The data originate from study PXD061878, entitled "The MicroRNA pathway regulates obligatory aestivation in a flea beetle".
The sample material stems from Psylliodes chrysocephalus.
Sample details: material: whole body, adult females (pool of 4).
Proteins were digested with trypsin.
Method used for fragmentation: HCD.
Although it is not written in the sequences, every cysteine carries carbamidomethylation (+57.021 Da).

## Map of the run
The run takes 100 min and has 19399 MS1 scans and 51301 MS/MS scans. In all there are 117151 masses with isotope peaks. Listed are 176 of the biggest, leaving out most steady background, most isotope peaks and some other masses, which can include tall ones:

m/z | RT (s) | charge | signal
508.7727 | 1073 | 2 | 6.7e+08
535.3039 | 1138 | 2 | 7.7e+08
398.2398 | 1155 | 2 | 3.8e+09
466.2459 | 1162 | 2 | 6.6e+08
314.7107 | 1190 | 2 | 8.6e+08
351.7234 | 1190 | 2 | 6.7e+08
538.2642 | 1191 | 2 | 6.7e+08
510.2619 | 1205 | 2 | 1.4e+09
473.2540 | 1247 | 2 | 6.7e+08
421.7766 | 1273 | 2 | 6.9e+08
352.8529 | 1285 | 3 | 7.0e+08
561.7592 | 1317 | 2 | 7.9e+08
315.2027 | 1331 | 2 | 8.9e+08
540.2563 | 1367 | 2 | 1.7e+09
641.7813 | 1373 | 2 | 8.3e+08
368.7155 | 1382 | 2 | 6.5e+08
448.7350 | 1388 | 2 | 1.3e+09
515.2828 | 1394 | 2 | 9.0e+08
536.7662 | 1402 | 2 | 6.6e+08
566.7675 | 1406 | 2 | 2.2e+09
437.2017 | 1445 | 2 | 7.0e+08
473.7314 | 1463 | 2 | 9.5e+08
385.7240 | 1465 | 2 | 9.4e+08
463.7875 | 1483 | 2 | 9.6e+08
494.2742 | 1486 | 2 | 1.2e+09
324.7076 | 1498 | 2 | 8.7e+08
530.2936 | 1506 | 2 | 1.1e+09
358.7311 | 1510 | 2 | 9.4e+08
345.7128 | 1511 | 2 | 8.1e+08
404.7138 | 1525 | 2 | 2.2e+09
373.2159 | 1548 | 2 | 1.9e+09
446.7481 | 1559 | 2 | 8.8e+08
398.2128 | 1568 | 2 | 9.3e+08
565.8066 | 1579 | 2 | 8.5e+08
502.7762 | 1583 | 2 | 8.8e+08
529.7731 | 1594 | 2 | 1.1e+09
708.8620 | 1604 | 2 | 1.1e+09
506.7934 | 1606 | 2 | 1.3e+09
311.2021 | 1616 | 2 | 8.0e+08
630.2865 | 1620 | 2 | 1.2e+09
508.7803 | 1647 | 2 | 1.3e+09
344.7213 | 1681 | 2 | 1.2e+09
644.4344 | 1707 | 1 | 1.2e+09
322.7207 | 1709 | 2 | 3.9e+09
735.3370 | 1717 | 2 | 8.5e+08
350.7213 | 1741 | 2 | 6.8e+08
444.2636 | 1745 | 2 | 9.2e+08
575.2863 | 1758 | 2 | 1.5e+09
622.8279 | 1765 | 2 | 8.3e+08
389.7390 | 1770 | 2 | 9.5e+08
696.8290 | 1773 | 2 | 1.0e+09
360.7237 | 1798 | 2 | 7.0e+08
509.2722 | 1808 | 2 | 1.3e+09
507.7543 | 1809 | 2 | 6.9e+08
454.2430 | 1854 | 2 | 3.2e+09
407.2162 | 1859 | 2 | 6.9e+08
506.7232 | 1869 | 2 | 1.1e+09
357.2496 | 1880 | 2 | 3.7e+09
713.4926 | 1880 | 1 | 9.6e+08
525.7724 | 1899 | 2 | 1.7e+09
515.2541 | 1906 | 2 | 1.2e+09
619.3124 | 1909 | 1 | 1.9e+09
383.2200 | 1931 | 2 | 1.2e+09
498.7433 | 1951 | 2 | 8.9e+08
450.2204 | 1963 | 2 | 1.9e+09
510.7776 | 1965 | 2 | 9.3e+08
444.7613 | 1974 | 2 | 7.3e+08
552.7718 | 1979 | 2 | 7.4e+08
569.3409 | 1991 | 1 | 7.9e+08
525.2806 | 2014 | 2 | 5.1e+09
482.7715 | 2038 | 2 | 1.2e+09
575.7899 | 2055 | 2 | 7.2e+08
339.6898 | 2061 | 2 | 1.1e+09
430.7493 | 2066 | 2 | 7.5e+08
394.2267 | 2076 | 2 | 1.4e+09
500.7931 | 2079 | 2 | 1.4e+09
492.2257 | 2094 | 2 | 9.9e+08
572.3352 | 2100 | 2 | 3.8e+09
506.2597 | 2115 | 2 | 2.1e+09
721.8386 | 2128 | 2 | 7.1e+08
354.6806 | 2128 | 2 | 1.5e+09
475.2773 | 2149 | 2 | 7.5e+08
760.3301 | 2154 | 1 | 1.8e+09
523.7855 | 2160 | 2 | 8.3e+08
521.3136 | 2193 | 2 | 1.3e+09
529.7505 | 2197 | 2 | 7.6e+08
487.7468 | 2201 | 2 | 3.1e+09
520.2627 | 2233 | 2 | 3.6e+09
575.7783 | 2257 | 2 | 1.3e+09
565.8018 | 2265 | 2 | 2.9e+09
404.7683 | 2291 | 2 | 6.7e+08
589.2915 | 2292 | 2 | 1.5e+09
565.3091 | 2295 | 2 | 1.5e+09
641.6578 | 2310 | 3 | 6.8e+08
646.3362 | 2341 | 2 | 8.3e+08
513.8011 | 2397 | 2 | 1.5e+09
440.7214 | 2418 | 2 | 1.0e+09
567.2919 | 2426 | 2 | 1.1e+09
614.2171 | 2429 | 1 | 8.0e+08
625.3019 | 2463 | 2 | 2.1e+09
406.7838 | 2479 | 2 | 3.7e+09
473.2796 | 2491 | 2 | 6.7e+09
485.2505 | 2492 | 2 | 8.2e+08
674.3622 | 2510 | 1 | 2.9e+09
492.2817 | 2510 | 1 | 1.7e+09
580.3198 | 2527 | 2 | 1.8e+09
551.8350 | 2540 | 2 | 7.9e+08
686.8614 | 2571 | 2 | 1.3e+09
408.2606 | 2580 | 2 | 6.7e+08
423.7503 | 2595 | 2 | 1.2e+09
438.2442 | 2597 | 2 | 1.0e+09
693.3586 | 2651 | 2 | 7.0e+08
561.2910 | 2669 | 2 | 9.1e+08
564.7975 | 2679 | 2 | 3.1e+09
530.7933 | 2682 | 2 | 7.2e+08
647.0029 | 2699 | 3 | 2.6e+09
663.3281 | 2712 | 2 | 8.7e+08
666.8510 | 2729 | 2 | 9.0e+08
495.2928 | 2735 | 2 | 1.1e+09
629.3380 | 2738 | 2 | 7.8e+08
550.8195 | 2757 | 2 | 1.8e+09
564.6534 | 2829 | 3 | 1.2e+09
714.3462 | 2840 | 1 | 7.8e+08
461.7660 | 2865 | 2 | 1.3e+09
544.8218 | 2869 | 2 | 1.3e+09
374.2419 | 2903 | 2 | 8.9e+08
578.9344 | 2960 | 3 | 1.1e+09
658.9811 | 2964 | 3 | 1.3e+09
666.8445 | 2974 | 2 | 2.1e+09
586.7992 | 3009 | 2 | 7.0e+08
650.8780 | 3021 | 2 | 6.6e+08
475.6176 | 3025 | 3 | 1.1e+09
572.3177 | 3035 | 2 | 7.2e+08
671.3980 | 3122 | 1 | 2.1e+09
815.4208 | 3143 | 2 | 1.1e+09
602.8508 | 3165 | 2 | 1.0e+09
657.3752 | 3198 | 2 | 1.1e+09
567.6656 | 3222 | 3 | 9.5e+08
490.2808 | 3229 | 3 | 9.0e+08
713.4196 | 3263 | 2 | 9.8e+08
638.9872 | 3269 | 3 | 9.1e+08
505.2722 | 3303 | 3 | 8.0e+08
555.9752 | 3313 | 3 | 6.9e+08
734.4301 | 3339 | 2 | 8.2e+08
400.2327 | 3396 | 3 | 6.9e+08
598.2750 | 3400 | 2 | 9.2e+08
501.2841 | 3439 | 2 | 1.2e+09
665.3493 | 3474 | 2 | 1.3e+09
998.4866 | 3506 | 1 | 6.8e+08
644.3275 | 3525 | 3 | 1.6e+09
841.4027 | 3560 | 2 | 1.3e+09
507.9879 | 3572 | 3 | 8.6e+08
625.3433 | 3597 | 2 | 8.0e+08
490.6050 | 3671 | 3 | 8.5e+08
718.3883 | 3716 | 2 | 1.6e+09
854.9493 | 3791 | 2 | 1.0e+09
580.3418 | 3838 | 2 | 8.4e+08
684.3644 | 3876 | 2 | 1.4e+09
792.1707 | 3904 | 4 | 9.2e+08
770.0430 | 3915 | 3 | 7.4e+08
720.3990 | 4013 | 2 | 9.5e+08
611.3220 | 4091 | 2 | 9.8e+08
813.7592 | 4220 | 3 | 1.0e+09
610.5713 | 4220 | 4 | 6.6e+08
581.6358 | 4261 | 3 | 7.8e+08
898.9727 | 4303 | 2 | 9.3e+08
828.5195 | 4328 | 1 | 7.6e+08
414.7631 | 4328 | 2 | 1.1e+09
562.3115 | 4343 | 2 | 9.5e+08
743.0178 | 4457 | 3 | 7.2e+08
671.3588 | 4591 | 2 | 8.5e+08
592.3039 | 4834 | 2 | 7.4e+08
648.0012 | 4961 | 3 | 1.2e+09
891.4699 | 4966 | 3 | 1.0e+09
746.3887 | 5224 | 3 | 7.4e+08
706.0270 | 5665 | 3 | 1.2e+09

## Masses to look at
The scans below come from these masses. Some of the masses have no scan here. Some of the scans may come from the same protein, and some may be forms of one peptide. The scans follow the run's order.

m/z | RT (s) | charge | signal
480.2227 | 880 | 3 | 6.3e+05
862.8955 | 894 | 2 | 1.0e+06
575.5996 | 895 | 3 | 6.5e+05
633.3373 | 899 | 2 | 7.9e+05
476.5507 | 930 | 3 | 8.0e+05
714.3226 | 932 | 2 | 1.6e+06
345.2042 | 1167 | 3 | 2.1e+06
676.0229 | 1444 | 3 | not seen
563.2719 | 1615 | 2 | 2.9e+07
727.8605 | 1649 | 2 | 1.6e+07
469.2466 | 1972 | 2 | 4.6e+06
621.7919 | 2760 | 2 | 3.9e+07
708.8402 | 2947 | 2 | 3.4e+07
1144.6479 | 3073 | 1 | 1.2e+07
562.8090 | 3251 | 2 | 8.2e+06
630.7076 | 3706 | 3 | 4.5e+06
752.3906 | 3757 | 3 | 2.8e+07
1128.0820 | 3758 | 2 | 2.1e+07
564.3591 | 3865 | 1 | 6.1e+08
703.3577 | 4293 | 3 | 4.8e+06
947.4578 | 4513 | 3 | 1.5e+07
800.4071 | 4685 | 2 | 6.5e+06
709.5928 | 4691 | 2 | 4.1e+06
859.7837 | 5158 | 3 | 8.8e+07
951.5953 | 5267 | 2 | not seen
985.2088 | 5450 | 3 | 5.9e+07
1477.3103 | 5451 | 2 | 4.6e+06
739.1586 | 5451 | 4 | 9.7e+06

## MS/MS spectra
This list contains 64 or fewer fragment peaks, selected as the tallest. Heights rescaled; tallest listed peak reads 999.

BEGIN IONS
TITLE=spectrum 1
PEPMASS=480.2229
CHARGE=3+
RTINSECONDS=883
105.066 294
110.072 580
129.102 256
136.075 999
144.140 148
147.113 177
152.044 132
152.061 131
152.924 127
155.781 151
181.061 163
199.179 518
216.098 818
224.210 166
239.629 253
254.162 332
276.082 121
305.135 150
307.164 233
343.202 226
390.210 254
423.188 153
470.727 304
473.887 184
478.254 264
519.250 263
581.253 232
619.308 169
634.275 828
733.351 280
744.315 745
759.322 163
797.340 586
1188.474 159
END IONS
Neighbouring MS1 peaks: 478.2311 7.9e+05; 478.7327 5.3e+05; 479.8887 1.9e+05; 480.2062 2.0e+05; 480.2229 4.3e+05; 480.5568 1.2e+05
Peptide call: RPHSYYDESQR via the M+1 peak
How sure: very strong
Could also be: nothing close
Fragment annotation: 136.075 is imm. Y, 634.275 is y5, 216.098 is internal SQ, 797.340 is y6, 110.072 is imm. H, 254.162 is b2, 478.254 is b4, 519.250 is y4, 390.210 is y3, 239.629 is b4++, 473.887 is parent-H2O+++

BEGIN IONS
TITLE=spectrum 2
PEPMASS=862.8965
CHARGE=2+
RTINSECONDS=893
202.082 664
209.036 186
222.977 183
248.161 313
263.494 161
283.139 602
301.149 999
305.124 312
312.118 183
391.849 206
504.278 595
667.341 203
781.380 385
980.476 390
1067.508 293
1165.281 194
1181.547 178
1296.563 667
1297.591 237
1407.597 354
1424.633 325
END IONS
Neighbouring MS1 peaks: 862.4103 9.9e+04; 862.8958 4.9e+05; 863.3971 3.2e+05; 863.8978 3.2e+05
Peptide call: NSVQDNSAQNYQQTK
How sure: very strong
Could also be: nothing close
Fragment annotation: 301.149 is b3, 1296.563 is y11, 202.082 is b2, 283.139 is b3-H2O, 504.278 is y4, 980.476 is y8, 781.380 is y6, 1407.597 is y12-NH3, 1424.633 is y12, 248.161 is y2, 1067.508 is y9, 667.341 is y5, 1181.547 is y10

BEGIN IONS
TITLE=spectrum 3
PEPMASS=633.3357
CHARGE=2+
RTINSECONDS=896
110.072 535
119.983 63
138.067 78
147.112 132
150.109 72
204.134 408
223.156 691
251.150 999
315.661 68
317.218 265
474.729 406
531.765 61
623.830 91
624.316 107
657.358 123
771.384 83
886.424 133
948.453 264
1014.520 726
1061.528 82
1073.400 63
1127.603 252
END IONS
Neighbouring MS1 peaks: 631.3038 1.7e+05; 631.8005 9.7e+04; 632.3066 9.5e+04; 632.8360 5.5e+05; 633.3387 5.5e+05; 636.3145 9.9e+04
Peptide call: HLKDNPQDIGK via the M+1 peak
How sure: very strong
Could also be: nothing close
Fragment annotation: 251.150 is b2, 1014.520 is y9, 223.156 is a2, 110.072 is imm. H, 204.134 is y2, 474.729 is b8++, 317.218 is y3, 948.453 is b8, 1127.603 is y10, 886.424 is y8, 147.112 is y1, 657.358 is y6, 624.316 is parent-NH3++, 623.830 is parent-H2O++, 1061.528 is b9

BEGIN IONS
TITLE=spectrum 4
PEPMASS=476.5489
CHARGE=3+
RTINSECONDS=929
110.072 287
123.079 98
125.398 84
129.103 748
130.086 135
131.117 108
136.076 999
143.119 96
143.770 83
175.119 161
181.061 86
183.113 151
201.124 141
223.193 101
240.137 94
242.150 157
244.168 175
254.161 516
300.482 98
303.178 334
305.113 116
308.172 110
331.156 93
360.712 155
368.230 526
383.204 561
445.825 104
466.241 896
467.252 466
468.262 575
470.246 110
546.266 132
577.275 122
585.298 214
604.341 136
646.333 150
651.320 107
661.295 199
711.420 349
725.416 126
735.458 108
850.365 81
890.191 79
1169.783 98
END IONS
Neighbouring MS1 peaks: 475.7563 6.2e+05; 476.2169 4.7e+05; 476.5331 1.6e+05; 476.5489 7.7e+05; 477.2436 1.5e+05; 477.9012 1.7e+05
Peptide call: RPEYDDGQYRQ via the M+1 peak
How sure: very strong
Could also be: nothing close
Fragment annotation: 136.076 is imm. Y, 466.241 is y3, 383.204 is b3, 254.161 is b2, 303.178 is y2, 661.295 is b5, 546.266 is b4, 577.275 is y4-NH3, 651.320 is y5

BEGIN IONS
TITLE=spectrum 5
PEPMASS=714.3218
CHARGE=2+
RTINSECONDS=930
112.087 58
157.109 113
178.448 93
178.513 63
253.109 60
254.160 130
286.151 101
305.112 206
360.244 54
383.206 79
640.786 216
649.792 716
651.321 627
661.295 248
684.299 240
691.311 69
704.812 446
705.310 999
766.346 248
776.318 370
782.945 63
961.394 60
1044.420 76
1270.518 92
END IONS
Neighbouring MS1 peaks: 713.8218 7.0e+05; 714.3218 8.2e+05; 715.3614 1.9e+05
Peptide call: RPEYDDGQYRQ via the M+1 peak
How sure: very strong
Could also be: nothing close
Fragment annotation: 705.310 is parent-NH3++, 651.321 is y5, 704.812 is parent-H2O++, 776.318 is b6, 766.346 is y6, 661.295 is b5, 640.786 is b10++, 254.160 is b2, 286.151 is y2-NH3, 1270.518 is y10, 383.206 is b3, 1044.420 is y8, 961.394 is b8, 112.087 is imm. R-NH3

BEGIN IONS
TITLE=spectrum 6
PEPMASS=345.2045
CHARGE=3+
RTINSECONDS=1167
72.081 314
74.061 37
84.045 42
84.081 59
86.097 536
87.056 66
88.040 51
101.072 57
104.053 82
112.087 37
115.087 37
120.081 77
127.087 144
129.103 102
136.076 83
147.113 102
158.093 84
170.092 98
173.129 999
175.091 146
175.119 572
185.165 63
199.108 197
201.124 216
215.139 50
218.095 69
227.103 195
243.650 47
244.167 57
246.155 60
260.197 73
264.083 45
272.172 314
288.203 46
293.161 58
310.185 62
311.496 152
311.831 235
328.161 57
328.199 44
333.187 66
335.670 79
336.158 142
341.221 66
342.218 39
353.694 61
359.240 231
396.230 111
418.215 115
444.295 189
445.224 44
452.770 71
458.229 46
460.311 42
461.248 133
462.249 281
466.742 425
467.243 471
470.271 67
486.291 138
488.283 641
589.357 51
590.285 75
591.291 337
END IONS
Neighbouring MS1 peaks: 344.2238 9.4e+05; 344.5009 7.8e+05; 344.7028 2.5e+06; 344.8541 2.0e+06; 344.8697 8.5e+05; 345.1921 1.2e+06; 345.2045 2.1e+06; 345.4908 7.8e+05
Peptide call: GAISYRPIR via the M+1 peak
How sure: moderate
Could also be: nothing close
Fragment annotation: 175.119 is y1, 86.097 is imm. L/I, 396.230 is y6++, 158.093 is y1-NH3, 136.076 is imm. Y, 452.770 is y7++, 101.072 is a2, 288.203 is y2, 112.087 is imm. R-NH3

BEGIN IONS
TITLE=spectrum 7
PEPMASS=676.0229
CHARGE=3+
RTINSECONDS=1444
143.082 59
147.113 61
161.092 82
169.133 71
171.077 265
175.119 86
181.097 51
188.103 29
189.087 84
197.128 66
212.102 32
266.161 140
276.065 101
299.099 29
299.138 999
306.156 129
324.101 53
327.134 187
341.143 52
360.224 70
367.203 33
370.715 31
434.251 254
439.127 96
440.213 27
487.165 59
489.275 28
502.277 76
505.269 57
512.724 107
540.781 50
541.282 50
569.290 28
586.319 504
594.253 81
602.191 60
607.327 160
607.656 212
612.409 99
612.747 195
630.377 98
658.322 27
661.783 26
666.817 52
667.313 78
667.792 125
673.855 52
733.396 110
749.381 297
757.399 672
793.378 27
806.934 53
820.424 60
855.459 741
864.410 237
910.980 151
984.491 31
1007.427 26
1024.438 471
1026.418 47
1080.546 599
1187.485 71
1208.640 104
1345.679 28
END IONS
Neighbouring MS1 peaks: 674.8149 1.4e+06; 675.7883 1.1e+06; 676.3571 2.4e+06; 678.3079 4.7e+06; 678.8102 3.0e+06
Peptide call: STQPVPAHKPYSPFQVSR
How sure: very strong
Could also be: nothing close
Fragment annotation: 299.138 is b3-H2O, 855.459 is y15++, 757.399 is y13++, 1080.546 is y9, 171.077 is b2-H2O, 434.251 is internal PAHK, 910.980 is y16-NH3++, 266.161 is internal HK, 306.156 is internal PAH, 733.396 is y6, 1208.640 is y10, 175.119 is y1, 189.087 is b2, 161.092 is a2, 502.277 is internal PVPAH, 169.133 is internal PV-CO, 197.128 is internal PV, 820.424 is y7, 806.934 is y14++, 541.282 is y9++ isotope, 540.781 is y9++, 367.203 is y6++, 489.275 is y4

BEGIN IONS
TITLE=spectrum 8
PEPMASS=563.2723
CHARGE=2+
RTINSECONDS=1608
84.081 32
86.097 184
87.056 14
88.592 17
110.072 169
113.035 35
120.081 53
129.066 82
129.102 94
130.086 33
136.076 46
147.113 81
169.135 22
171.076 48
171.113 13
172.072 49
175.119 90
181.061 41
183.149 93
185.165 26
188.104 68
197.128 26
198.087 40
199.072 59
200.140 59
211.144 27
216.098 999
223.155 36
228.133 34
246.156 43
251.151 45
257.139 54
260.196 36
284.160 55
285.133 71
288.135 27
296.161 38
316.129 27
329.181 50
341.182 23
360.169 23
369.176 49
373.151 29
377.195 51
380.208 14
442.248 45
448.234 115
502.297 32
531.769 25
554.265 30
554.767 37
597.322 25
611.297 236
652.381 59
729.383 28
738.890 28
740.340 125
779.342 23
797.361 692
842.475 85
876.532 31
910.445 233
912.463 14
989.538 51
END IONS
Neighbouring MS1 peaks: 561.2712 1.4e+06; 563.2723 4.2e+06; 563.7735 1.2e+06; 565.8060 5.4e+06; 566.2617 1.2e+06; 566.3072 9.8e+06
Peptide call: TNIGEYAMAR
How sure: very strong
Could also be: nothing close
Fragment annotation: 216.098 is b2, 797.361 is y7, 611.297 is y5, 910.445 is y8, 86.097 is imm. L/I, 740.340 is y6, 448.234 is y4, 175.119 is y1, 188.104 is a2, 199.072 is b2-NH3, 200.140 is internal NI-CO, 377.195 is y3, 329.181 is b3, 369.176 is b4-NH3, 136.076 is imm. Y, 246.156 is y2, 198.087 is b2-H2O, 554.767 is parent-H2O++ isotope, 228.133 is internal NI, 554.265 is parent-H2O++, 360.169 is y3-NH3, 87.056 is imm. N, 171.113 is internal IG

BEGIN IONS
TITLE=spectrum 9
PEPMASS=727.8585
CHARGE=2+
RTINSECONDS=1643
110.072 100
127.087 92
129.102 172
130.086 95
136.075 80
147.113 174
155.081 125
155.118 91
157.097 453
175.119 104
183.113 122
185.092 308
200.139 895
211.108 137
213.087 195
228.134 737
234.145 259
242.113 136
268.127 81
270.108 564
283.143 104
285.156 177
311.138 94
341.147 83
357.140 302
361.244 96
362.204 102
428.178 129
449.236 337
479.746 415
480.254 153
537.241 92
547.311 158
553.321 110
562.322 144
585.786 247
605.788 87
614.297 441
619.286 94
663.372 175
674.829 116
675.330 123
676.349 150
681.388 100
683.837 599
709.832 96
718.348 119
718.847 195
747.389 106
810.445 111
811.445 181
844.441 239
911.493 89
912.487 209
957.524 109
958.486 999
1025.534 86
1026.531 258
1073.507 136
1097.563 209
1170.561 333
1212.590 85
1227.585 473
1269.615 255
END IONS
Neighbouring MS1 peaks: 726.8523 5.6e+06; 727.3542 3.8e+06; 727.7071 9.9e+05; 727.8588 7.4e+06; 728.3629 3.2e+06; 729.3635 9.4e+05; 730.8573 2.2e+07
Peptide call: NLGPDPNAEGETLK
How sure: very strong
Could also be: nothing close
Fragment annotation: 958.486 is y9, 200.139 is a2, 228.134 is b2, 270.108 is internal GPD, 1227.585 is y12, 614.297 is y12++, 479.746 is y9++, 1170.561 is y11, 585.786 is y11++, 213.087 is internal PD, 285.156 is b3, 147.113 is y1, 129.102 is y1-H2O, 547.311 is y5, 676.349 is y6, 211.108 is b2-NH3, 1073.507 is y10, 155.081 is internal GP, 747.389 is y7, 361.244 is y3, 130.086 is y1-NH3, 127.087 is internal GP-CO, 605.788 is y12-NH3++, 268.127 is b3-NH3
Probably mixed in: SPGDANTFTLSQSK/2 at m/z 726.85, with 185.092 is b2, 234.145 is y2, 242.113 is b3, 357.140 is b4, 362.204 is y3, 428.178 is b5, 449.236 is y4, 562.322 is y5, 663.372 is y6, 1025.534 is y9

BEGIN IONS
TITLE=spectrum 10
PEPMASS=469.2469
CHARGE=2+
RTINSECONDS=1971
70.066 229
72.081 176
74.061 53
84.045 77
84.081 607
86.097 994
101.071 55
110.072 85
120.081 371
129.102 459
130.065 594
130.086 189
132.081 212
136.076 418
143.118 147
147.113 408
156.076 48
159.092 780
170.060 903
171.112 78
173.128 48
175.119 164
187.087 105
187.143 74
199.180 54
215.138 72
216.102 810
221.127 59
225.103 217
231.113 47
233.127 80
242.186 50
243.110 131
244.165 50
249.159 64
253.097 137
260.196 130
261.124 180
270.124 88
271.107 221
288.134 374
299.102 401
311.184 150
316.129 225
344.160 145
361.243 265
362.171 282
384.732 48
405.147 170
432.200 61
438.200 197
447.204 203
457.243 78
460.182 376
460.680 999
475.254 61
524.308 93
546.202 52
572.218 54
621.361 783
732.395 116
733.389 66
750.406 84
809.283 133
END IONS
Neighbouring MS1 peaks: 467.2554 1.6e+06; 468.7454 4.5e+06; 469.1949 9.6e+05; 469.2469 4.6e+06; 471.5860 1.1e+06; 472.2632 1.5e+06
Peptide call: WEPYTLK via the M+1 peak
How sure: very strong
Could also be: nothing close
Fragment annotation: 86.097 is imm. L/I, 621.361 is y5, 159.092 is imm. W, 84.081 is imm. K-NH3, 129.102 is y1-H2O, 136.076 is imm. Y, 147.113 is y1, 288.134 is a2, 362.171 is internal PYT, 361.243 is y3, 70.066 is imm. P, 316.129 is b2, 130.086 is y1-NH3, 311.184 is y5++, 344.160 is internal PYT-H2O, 260.196 is y2, 732.395 is y6-H2O, 524.308 is y4, 750.406 is y6, 84.045 is imm. E-H2O, 475.254 is internal PYTL, 74.061 is imm. T, 242.186 is y2-H2O

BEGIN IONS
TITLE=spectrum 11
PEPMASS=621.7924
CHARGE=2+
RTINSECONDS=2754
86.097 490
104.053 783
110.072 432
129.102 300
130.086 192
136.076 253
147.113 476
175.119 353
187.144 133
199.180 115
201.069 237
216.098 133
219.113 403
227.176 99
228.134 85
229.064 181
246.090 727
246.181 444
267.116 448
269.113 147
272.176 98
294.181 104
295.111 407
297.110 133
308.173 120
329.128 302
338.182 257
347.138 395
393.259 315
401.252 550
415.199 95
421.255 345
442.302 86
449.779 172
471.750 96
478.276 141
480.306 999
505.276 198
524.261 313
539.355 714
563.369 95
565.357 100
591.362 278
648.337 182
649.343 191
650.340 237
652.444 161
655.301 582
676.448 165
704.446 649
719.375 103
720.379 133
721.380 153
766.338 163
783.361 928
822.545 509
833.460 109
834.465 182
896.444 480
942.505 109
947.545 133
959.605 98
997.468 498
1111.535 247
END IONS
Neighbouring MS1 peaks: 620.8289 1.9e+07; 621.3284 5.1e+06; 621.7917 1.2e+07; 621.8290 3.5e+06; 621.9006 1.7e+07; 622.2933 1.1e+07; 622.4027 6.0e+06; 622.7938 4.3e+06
Peptide call: MNTLQMWYR
How sure: very strong
Could also be: nothing close
Fragment annotation: 783.361 is y5, 104.053 is imm. M, 246.090 is b2, 655.301 is y4, 86.097 is imm. L/I, 896.444 is y6, 347.138 is b3, 175.119 is y1, 524.261 is y3, 329.128 is b3-H2O, 338.182 is y2, 136.076 is imm. Y, 1111.535 is y8, 229.064 is b2-NH3, 766.338 is y5-NH3
Probably mixed in: LGIHGLLPPVVK/2 at m/z 621.90, with 147.113 is y1, 246.181 is y2, 421.255 is b4, 442.302 is y4, 478.276 is b5, 539.355 is y5, 591.362 is b6, 704.446 is b7, 822.545 is y8, 959.605 is y9

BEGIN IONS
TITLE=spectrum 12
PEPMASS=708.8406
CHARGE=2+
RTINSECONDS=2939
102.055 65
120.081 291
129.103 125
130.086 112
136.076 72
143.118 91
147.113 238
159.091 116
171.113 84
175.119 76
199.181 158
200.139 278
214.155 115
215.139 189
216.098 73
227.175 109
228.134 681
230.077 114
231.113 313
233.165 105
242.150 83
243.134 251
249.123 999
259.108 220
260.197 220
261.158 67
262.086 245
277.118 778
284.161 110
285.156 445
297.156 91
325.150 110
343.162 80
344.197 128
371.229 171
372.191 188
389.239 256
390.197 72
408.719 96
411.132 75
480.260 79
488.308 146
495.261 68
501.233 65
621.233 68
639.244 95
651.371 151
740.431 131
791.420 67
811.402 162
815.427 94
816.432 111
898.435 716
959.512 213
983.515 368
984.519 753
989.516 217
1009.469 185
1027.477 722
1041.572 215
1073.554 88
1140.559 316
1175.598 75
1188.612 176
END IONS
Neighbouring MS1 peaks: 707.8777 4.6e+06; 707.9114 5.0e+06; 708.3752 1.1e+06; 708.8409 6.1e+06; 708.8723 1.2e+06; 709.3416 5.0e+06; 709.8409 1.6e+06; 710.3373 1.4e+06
Peptide call: EFIESCYVELK
How sure: very strong
Could also be: nothing close
Fragment annotation: 249.123 is a2, 277.118 is b2, 1027.477 is y8, 898.435 is y7, 1140.559 is y9, 120.081 is imm. F, 389.239 is y3, 243.134 is internal IE, 147.113 is y1, 260.197 is y2, 259.108 is b2-H2O, 215.139 is internal IE-CO, 372.191 is b3-H2O, 1009.469 is y8-H2O, 371.229 is y3-H2O, 811.402 is y6, 651.371 is y5, 488.308 is y4, 129.103 is y1-H2O, 130.086 is y1-NH3, 233.165 is internal FI-CO, 411.132 is internal SCY, 136.076 is imm. Y, 261.158 is internal FI, 501.233 is b4-H2O, 102.055 is a1

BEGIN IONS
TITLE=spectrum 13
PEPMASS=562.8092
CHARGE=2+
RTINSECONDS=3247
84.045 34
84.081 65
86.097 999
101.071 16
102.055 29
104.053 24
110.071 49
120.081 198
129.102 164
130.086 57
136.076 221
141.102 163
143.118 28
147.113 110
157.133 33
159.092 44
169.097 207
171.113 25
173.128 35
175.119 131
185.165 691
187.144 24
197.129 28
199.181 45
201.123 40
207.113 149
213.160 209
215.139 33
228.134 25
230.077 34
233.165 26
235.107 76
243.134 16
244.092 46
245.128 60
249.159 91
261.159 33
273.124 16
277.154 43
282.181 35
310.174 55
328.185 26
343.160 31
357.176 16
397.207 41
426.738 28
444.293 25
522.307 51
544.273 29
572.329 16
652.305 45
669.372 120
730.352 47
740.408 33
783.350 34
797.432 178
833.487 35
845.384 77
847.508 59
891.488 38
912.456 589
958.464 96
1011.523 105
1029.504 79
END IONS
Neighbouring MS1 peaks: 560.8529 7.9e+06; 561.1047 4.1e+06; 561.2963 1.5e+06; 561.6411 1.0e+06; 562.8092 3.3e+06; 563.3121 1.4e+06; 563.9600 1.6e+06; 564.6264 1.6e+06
Peptide call: IVDGAFFLSR
How sure: very strong
Could also be: nothing close
Fragment annotation: 86.097 is imm. L/I, 185.165 is a2, 912.456 is y8, 213.160 is b2, 120.081 is imm. F, 797.432 is y7, 175.119 is y1, 669.372 is y5, 1011.523 is y9, 310.174 is b3-H2O, 522.307 is y4, 244.092 is internal DGA, 201.123 is internal LS, 173.128 is internal LS-CO, 261.159 is internal FL, 740.408 is y6, 343.160 is internal VDGA, 233.165 is internal FL-CO, 328.185 is b3

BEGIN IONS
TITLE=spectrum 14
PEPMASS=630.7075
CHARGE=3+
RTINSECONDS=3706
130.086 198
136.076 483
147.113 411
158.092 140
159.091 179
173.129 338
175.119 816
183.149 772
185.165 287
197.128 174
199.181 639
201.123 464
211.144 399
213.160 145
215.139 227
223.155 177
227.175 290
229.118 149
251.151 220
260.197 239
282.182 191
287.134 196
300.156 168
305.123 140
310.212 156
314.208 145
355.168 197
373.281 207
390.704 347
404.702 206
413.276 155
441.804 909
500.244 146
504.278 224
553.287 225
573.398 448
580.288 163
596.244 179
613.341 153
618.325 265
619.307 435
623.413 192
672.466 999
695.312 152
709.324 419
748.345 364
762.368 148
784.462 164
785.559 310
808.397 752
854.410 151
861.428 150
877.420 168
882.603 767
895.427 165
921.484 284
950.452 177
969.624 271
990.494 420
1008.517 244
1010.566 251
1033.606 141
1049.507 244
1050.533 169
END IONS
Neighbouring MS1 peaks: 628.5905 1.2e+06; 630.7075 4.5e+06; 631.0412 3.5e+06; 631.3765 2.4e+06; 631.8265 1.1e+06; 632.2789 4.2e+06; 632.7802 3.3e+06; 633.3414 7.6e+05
Peptide call: ISNQHEVLSPIVTVLLK
How sure: very strong
Could also be: nothing close
Fragment annotation: 672.466 is y6, 441.804 is y8++, 183.149 is internal PI-CO, 882.603 is y8, 808.397 is b7, 199.181 is internal LL-CO, 201.123 is b2, 573.398 is y5, 990.494 is b9-H2O, 709.324 is b6, 147.113 is y1, 211.144 is internal PI, 173.129 is a2, 785.559 is y7, 227.175 is internal LL, 185.165 is internal VL-CO, 921.484 is b8, 969.624 is y9, 1008.517 is b9, 260.197 is y2, 553.287 is b10++, 373.281 is y3, 404.702 is b7++, 130.086 is y1-NH3, 355.168 is b6++, 623.413 is internal PIVTVL, 580.288 is b5, 310.212 is internal PIV, 413.276 is internal IVTV, 229.118 is internal EV, 213.160 is internal VL, 314.208 is internal IVT

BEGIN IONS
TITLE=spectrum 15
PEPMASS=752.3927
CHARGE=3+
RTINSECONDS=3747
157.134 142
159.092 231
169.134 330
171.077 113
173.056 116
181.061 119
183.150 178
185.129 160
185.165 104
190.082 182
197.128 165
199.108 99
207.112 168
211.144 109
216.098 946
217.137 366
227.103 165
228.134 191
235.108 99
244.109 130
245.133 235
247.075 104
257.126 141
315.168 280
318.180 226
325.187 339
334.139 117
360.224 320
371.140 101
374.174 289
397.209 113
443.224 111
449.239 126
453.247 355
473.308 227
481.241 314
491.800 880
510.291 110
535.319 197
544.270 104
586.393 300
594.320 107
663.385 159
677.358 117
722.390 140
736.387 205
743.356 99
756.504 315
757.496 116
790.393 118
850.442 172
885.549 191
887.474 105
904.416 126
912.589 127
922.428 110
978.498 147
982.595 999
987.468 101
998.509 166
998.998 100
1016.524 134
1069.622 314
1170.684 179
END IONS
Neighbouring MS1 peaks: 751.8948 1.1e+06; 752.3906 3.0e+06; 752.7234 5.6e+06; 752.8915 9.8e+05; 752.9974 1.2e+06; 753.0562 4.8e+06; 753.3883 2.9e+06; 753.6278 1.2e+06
Peptide call: SQVQTGSFSYTSPEGILINVK
How sure: very strong
Could also be: nothing close
Fragment annotation: 982.595 is y9, 216.098 is b2, 491.800 is y9++, 360.224 is y3, 756.504 is y7, 1069.622 is y10, 586.393 is y5, 315.168 is b3, 473.308 is y4, 535.319 is y10++, 228.134 is internal QV, 885.549 is y8, 1170.684 is y11, 207.112 is internal SF-CO, 227.103 is internal PE, 904.416 is b9-H2O, 397.209 is internal PEGI, 443.224 is b4, 510.291 is internal PEGIL, 922.428 is b9, 544.270 is b5, 199.108 is internal PE-CO, 235.108 is internal SF

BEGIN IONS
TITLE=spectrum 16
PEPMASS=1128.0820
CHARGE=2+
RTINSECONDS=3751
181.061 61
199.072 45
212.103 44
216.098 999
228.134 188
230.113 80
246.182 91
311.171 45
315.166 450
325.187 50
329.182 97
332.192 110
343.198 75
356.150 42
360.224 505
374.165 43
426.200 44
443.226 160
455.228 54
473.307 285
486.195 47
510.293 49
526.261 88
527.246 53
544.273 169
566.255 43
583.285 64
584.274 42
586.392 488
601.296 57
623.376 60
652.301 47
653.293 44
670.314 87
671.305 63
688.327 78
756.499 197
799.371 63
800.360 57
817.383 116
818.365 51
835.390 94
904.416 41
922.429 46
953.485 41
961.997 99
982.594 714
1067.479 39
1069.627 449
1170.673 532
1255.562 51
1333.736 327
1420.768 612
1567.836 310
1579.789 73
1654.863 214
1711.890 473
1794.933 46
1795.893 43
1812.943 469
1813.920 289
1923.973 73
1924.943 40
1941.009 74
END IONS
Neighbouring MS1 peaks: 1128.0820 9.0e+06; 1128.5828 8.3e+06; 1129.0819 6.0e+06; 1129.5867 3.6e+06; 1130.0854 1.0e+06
Same neutral mass as scan 15, in a different charge state and at about the same time. The peaks in common include that scan's b9, y3, y4, y5, y7, y9, y10 and y11.
Peptide call: SQVQTGSFSYTSPEGILINVK
How sure: very strong
Could also be: nothing close
Fragment annotation: 216.098 is b2, 982.594 is y9, 1420.768 is y13, 1170.673 is y11, 360.224 is y3, 586.392 is y5, 1711.890 is y16, 1812.943 is y17, 315.166 is b3, 1069.627 is y10, 1333.736 is y12, 1567.836 is y14, 473.307 is y4, 1654.863 is y15, 756.499 is y7, 228.134 is internal QV, 544.273 is b5, 443.226 is b4, 817.383 is b8-H2O, 961.997 is y18-H2O++, 329.182 is internal VQT, 835.390 is b8, 246.182 is y2, 526.261 is b5-H2O, 670.314 is b7-H2O, 230.113 is internal QT, 688.327 is b7, 343.198 is y3-NH3, 1941.009 is y18, 1923.973 is y18-NH3, 583.285 is b6-H2O, 671.305 is b7-NH3, 623.376 is internal PEGILI, 601.296 is b6, 527.246 is b5-NH3, 818.365 is b8-NH3, 1255.562 is b12-H2O, 510.293 is internal PEGIL, 922.429 is b9, 1794.933 is y17-H2O, 199.072 is b2-NH3, 311.171 is internal VQT-H2O, 426.200 is b4-NH3, 212.103 is internal QT-H2O, 374.165 is internal QTGS, 904.416 is b9-H2O, 1067.479 is b10-H2O

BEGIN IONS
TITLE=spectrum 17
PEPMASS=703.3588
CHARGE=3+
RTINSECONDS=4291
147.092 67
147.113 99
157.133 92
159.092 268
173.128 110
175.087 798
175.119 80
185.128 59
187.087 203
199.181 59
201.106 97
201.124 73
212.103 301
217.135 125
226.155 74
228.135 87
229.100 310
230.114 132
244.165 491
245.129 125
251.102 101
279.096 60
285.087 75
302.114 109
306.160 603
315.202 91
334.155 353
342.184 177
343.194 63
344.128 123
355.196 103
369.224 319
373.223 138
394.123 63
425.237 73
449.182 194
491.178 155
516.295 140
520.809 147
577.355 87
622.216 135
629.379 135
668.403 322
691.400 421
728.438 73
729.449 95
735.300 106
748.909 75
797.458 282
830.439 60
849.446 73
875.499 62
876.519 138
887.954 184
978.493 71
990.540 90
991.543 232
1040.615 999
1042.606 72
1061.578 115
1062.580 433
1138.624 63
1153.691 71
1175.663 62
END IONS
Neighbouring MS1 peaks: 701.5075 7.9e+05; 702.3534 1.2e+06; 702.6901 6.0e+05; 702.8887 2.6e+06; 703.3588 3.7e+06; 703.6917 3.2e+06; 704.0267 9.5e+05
Peptide call: FWDYDPMIPFKPVVEPK
How sure: very strong
Could also be: nothing close
Fragment annotation: 1040.615 is y9, 306.160 is a2, 244.165 is y2, 691.400 is y12++, 334.155 is b2, 668.403 is y6, 159.092 is imm. W, 449.182 is b3, 887.954 is y15++, 342.184 is internal PMI, 491.178 is internal DYDP, 520.809 is y9++, 373.223 is internal PFK, 344.128 is internal DPM, 355.196 is y3-H2O, 147.113 is y1, 577.355 is y10++, 748.909 is y13++, 226.155 is y2-H2O, 425.237 is internal PVVE, 1153.691 is y10, 394.123 is internal DYD, 830.439 is y14++

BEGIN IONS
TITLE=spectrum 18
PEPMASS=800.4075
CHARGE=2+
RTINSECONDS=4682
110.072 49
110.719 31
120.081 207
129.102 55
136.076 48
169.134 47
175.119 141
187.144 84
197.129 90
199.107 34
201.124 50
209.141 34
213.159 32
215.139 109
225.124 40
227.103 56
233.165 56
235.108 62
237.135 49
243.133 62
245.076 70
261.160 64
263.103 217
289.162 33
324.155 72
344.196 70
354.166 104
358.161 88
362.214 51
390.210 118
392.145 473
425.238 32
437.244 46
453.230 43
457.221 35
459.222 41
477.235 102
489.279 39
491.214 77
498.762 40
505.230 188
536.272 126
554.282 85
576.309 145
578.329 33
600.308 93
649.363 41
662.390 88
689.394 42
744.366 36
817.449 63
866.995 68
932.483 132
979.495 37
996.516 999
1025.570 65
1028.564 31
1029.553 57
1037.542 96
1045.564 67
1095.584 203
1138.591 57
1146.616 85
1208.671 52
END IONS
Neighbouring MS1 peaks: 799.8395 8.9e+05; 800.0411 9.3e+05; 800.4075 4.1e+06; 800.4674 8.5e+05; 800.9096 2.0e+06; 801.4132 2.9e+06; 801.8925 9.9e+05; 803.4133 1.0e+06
Peptide call: FDEIVPVSLFYDR
How sure: strong
Could also be: nothing close
Fragment annotation: 996.516 is y8, 392.145 is b3, 263.103 is b2, 120.081 is imm. F, 1095.584 is y9, 505.230 is b4, 175.119 is y1, 215.139 is internal EI-CO, 477.235 is a4, 197.129 is internal VP, 358.161 is internal DEI, 245.076 is internal DE, 261.160 is internal LF, 235.108 is a2, 243.133 is internal EI, 233.165 is internal LF-CO, 1208.671 is y10, 201.124 is internal SL, 136.076 is imm. Y, 169.134 is internal VP-CO, 225.124 is internal EI-H2O, 498.762 is y8++, 979.495 is y8-NH3, 213.159 is internal IV

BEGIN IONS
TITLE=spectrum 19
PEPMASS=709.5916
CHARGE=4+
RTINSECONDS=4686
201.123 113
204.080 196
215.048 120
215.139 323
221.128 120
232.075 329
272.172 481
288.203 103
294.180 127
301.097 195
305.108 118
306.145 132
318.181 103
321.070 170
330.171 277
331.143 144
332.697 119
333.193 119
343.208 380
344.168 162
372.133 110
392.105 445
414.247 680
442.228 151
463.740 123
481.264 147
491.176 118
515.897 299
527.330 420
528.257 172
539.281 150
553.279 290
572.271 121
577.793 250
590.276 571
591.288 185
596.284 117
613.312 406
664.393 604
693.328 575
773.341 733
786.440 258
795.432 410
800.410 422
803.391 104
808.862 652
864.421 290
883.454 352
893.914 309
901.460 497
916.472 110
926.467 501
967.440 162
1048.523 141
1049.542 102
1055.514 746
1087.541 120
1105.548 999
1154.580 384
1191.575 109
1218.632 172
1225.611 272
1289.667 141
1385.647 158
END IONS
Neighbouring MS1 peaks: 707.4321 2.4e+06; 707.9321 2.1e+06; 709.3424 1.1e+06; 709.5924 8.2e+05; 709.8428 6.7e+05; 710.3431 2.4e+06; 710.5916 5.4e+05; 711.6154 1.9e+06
Peptide call: KGSMWPLTFGLACCAVEMMHIAAPR via the M+1 peak
How sure: very strong
Could also be: nothing close
Fragment annotation: 1105.548 is b10, 1055.514 is y9, 773.341 is y13++, 414.247 is y4, 808.862 is y14++, 664.393 is y6, 693.328 is y12++, 590.276 is b5, 926.467 is y8, 901.460 is b8, 272.172 is y2, 392.105 is internal ACC, 800.410 is b7, 527.330 is y5, 795.432 is y7, 613.312 is y11++, 1154.580 is y10, 343.208 is y3, 883.454 is b8-H2O, 232.075 is internal AC, 215.139 is internal LT, 893.914 is y16++, 515.897 is y13+++, 553.279 is b10++, 1225.611 is y11, 577.793 is y10++, 204.080 is internal AC-CO, 1218.632 is b11, 528.257 is y9++, 321.070 is internal CC, 344.168 is b6++, 967.440 is y17++, 1385.647 is y12, 442.228 is b8-H2O++, 331.143 is internal CAV, 1048.523 is b9, 1289.667 is b12, 306.145 is internal TFG, 463.740 is y8++, 572.271 is b5-H2O, 1087.541 is b10-H2O, 332.697 is y6++, 491.176 is internal CCAV, 596.284 is y16+++, 318.181 is internal FGL

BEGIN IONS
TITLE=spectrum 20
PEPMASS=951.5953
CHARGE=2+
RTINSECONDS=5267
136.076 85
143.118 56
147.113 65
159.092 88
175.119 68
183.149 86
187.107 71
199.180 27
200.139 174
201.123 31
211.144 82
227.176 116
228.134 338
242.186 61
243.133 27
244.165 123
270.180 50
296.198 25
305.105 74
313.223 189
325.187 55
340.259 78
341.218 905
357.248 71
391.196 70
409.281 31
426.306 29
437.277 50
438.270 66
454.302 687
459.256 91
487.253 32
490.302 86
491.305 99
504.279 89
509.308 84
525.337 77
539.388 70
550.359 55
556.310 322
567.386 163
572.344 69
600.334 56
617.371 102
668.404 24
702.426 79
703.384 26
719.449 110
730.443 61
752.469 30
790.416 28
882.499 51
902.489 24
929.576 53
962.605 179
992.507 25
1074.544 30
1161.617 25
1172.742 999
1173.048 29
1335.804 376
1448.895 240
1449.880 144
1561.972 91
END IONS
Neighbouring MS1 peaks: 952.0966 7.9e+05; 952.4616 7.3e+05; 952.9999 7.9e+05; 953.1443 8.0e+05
Peptide call: NLLILYPLPINLAPLPK
How sure: very strong
Could also be: nothing close
Fragment annotation: 1172.742 is y11, 341.218 is b3, 454.302 is b4, 1335.804 is y12, 228.134 is b2, 1448.895 is b13, 313.223 is a3, 962.605 is y9, 200.139 is a2, 567.386 is b5, 244.165 is y2, 227.176 is internal LL, 1561.972 is y14, 183.149 is internal PL-CO, 136.076 is imm. Y, 509.308 is internal PINLA, 211.144 is internal PL, 340.259 is internal LLI, 525.337 is y5, 357.248 is y3, 539.388 is a5, 438.270 is internal LPIN, 147.113 is y1, 730.443 is b6, 325.187 is internal PIN, 550.359 is b5-NH3, 437.277 is b4-NH3, 752.469 is y7, 426.306 is a4, 199.180 is internal LL-CO, 668.404 is y12++

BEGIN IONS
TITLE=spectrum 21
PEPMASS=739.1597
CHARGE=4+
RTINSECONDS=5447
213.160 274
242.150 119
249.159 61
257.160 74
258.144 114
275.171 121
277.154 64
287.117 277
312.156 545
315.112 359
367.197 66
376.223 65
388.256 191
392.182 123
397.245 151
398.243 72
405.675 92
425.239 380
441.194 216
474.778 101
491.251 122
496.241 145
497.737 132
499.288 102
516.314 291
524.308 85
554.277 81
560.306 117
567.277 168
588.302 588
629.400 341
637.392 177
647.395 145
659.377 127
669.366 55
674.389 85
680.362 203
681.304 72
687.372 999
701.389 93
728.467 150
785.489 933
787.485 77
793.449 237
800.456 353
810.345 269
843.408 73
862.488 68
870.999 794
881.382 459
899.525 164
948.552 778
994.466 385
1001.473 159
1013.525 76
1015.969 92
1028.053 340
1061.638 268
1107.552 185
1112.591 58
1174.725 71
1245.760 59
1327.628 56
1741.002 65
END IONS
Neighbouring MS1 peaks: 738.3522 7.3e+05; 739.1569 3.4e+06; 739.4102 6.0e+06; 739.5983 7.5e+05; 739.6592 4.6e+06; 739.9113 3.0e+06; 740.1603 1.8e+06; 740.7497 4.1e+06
Peptide call: IVPVDIYVPGCPPTAEALLYGVLQLQK
How sure: very strong
Could also be: nothing close
Fragment annotation: 687.372 is internal PVDIYV, 785.489 is y7, 870.999 is y16++, 948.552 is y8, 588.302 is internal PVDIY, 312.156 is internal PVD, 425.239 is internal PVDI, 315.112 is internal PGC, 800.456 is b7, 629.400 is y5, 1028.053 is y19++, 516.314 is y4, 213.160 is b2, 1061.638 is y9, 388.256 is y3, 637.392 is b6, 567.277 is internal PPTAEA, 899.525 is b8, 728.467 is y6, 496.241 is internal PPTAE, 392.182 is internal DIY, 491.251 is internal VDIY, 275.171 is y2, 242.150 is internal LQ, 258.144 is y2-NH3, 499.288 is y4-NH3, 474.778 is y8++, 524.308 is b5, 257.160 is y2-H2O, 398.243 is internal GVLQ, 1174.725 is y10, 862.488 is y16-NH3++, 367.197 is internal PPTA, 376.223 is internal IYV, 1741.002 is y16, 277.154 is internal IY, 249.159 is internal IY-CO, 1245.760 is y11

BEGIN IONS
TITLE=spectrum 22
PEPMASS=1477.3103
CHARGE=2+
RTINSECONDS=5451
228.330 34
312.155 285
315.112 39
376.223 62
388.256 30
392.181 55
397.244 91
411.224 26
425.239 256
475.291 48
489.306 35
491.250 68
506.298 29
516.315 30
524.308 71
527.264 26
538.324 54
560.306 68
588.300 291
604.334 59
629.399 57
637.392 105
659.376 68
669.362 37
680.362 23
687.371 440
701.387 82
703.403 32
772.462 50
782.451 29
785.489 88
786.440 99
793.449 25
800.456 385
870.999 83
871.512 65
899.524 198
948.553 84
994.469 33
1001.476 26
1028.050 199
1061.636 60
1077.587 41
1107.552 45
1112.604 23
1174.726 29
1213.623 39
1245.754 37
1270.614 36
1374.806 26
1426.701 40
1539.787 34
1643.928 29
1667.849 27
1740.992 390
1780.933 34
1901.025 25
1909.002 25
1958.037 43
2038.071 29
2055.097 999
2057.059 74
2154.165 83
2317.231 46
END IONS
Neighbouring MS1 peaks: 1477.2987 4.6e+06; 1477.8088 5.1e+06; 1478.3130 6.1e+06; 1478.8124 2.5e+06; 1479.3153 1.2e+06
Same neutral mass as scan 21, at another charge and at about the same time. Shared peaks include scan 21's y7, y8, y9, y10, y11, y16, y16++ and y19++.
Peptide call: IVPVDIYVPGCPPTAEALLYGVLQLQK
How sure: very strong
Could also be: nothing close
Fragment annotation: 2055.097 is y19, 687.371 is internal PVDIYV, 1740.992 is y16, 800.456 is b7, 588.300 is internal PVDIY, 312.155 is internal PVD, 425.239 is internal PVDI, 1028.050 is y19++, 899.524 is b8, 637.392 is b6, 785.489 is y7, 948.553 is y8, 2154.165 is y20, 870.999 is y16++, 524.308 is b5, 491.250 is internal VDIY, 376.223 is internal IYV, 1061.636 is y9, 629.399 is y5, 392.181 is internal DIY, 772.462 is a7, 2317.231 is y21, 1958.037 is y18, 1077.587 is y20++, 315.112 is internal PGC, 1213.623 is b11, 1245.754 is y11, 516.315 is y4, 388.256 is y3, 2038.071 is y19-NH3, 1174.726 is y10, 1643.928 is y15, 506.298 is b5-H2O, 782.451 is b7-H2O, 411.224 is internal VPVD, 1374.806 is y12, 1901.025 is y17

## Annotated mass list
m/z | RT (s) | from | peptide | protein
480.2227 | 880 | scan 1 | RPHSYYDESQR via the M+1 peak | Endocuticle structural glycoprotein SgAbd-2 (A0A9P0CNA7)
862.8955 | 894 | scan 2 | NSVQDNSAQNYQQTK | Endocuticle structural glycoprotein SgAbd-2 (A0A9P0CNA7)
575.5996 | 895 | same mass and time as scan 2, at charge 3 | NSVQDNSAQNYQQTK | Endocuticle structural glycoprotein SgAbd-2 (A0A9P0CNA7)
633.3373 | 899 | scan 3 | HLKDNPQDIGK via the M+1 peak | Endocuticle structural glycoprotein SgAbd-2 (A0A9P0CNA7)
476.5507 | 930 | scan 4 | RPEYDDGQYRQ via the M+1 peak | Endocuticle structural glycoprotein SgAbd-2 (A0A9P0CNA7)
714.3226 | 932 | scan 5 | RPEYDDGQYRQ via the M+1 peak | Endocuticle structural glycoprotein SgAbd-2 (A0A9P0CNA7)
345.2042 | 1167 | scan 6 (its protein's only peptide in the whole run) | GAISYRPIR via the M+1 peak (uncertain) | Synembryn-A (A0A9P0CQT9), if the peptide is right (rests on one peptide)
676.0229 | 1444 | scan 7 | STQPVPAHKPYSPFQVSR | Probable NADH dehydrogenase [ubiquinone] iron-sulfur protein 7, mitochondrial (A0A9P0CU49)
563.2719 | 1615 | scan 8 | TNIGEYAMAR | Probable NADH dehydrogenase [ubiquinone] iron-sulfur protein 7, mitochondrial (A0A9P0CU49)
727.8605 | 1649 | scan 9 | NLGPDPNAEGETLK | Endocuticle structural glycoprotein SgAbd-2 (A0A9P0CNA7)
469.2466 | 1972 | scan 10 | WEPYTLK via the M+1 peak | Carboxylic ester hydrolase (A0A9P0CM68)
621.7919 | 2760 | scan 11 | MNTLQMWYR | Probable NADH dehydrogenase [ubiquinone] iron-sulfur protein 7, mitochondrial (A0A9P0CU49)
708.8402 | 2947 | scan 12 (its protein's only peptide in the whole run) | EFIESCYVELK | NADH dehydrogenase [ubiquinone] 1 alpha subcomplex subunit 2 (A0A9P0GA39) (rests on one peptide)
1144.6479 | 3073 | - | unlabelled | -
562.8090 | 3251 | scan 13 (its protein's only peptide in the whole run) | IVDGAFFLSR | MIT domain-containing protein (A0A9P0G6K8) (rests on one peptide)
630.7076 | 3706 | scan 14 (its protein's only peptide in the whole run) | ISNQHEVLSPIVTVLLK | Synembryn-A (A0A9P0CQT9) (rests on one peptide)
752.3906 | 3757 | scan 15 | SQVQTGSFSYTSPEGILINVK | Endocuticle structural glycoprotein SgAbd-2 (A0A9P0CNA7)
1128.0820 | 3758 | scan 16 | SQVQTGSFSYTSPEGILINVK | Endocuticle structural glycoprotein SgAbd-2 (A0A9P0CNA7)
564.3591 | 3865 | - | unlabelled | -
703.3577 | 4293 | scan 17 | FWDYDPMIPFKPVVEPK | Carboxylic ester hydrolase (A0A9P0CM68)
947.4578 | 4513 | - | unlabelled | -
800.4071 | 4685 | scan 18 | FDEIVPVSLFYDR | Carboxylic ester hydrolase (A0A9P0CM68)
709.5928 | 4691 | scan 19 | KGSMWPLTFGLACCAVEMMHIAAPR via the M+1 peak | Probable NADH dehydrogenase [ubiquinone] iron-sulfur protein 7, mitochondrial (A0A9P0CU49)
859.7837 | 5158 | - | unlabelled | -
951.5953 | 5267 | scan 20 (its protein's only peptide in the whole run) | NLLILYPLPINLAPLPK | NADPH-dependent diflavin oxidoreductase 1 (A0A9P0CHH6) (rests on one peptide)
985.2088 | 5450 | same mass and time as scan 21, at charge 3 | IVPVDIYVPGCPPTAEALLYGVLQLQK | Probable NADH dehydrogenase [ubiquinone] iron-sulfur protein 7, mitochondrial (A0A9P0CU49)
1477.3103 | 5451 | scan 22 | IVPVDIYVPGCPPTAEALLYGVLQLQK | Probable NADH dehydrogenase [ubiquinone] iron-sulfur protein 7, mitochondrial (A0A9P0CU49)
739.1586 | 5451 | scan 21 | IVPVDIYVPGCPPTAEALLYGVLQLQK | Probable NADH dehydrogenase [ubiquinone] iron-sulfur protein 7, mitochondrial (A0A9P0CU49)

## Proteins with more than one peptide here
- Scans 1, 2, 3, 4, 5, 9, 15 and 16: 6 peptides of Endocuticle structural glycoprotein SgAbd-2 (PSYICH_LOCUS5810, A0A9P0CNA7). These scans cover residues 59-69, 88-102, 157-191 and 237-258 of its 258 residues.
- Scans 7, 8, 11, 19, 21 and 22: 5 peptides of Probable NADH dehydrogenase [ubiquinone] iron-sulfur protein 7, mitochondrial (PSYICH_LOCUS9331, A0A9P0CU49). These scans cover residues 41-68, 78-102, 175-201 and 206-214 of its 215 residues.
- Scans 10, 17 and 18: 3 peptides of Carboxylic ester hydrolase (PSYICH_LOCUS3523, A0A9P0CM68). These scans cover residues 294-310, 364-376 and 519-525 of its 569 residues.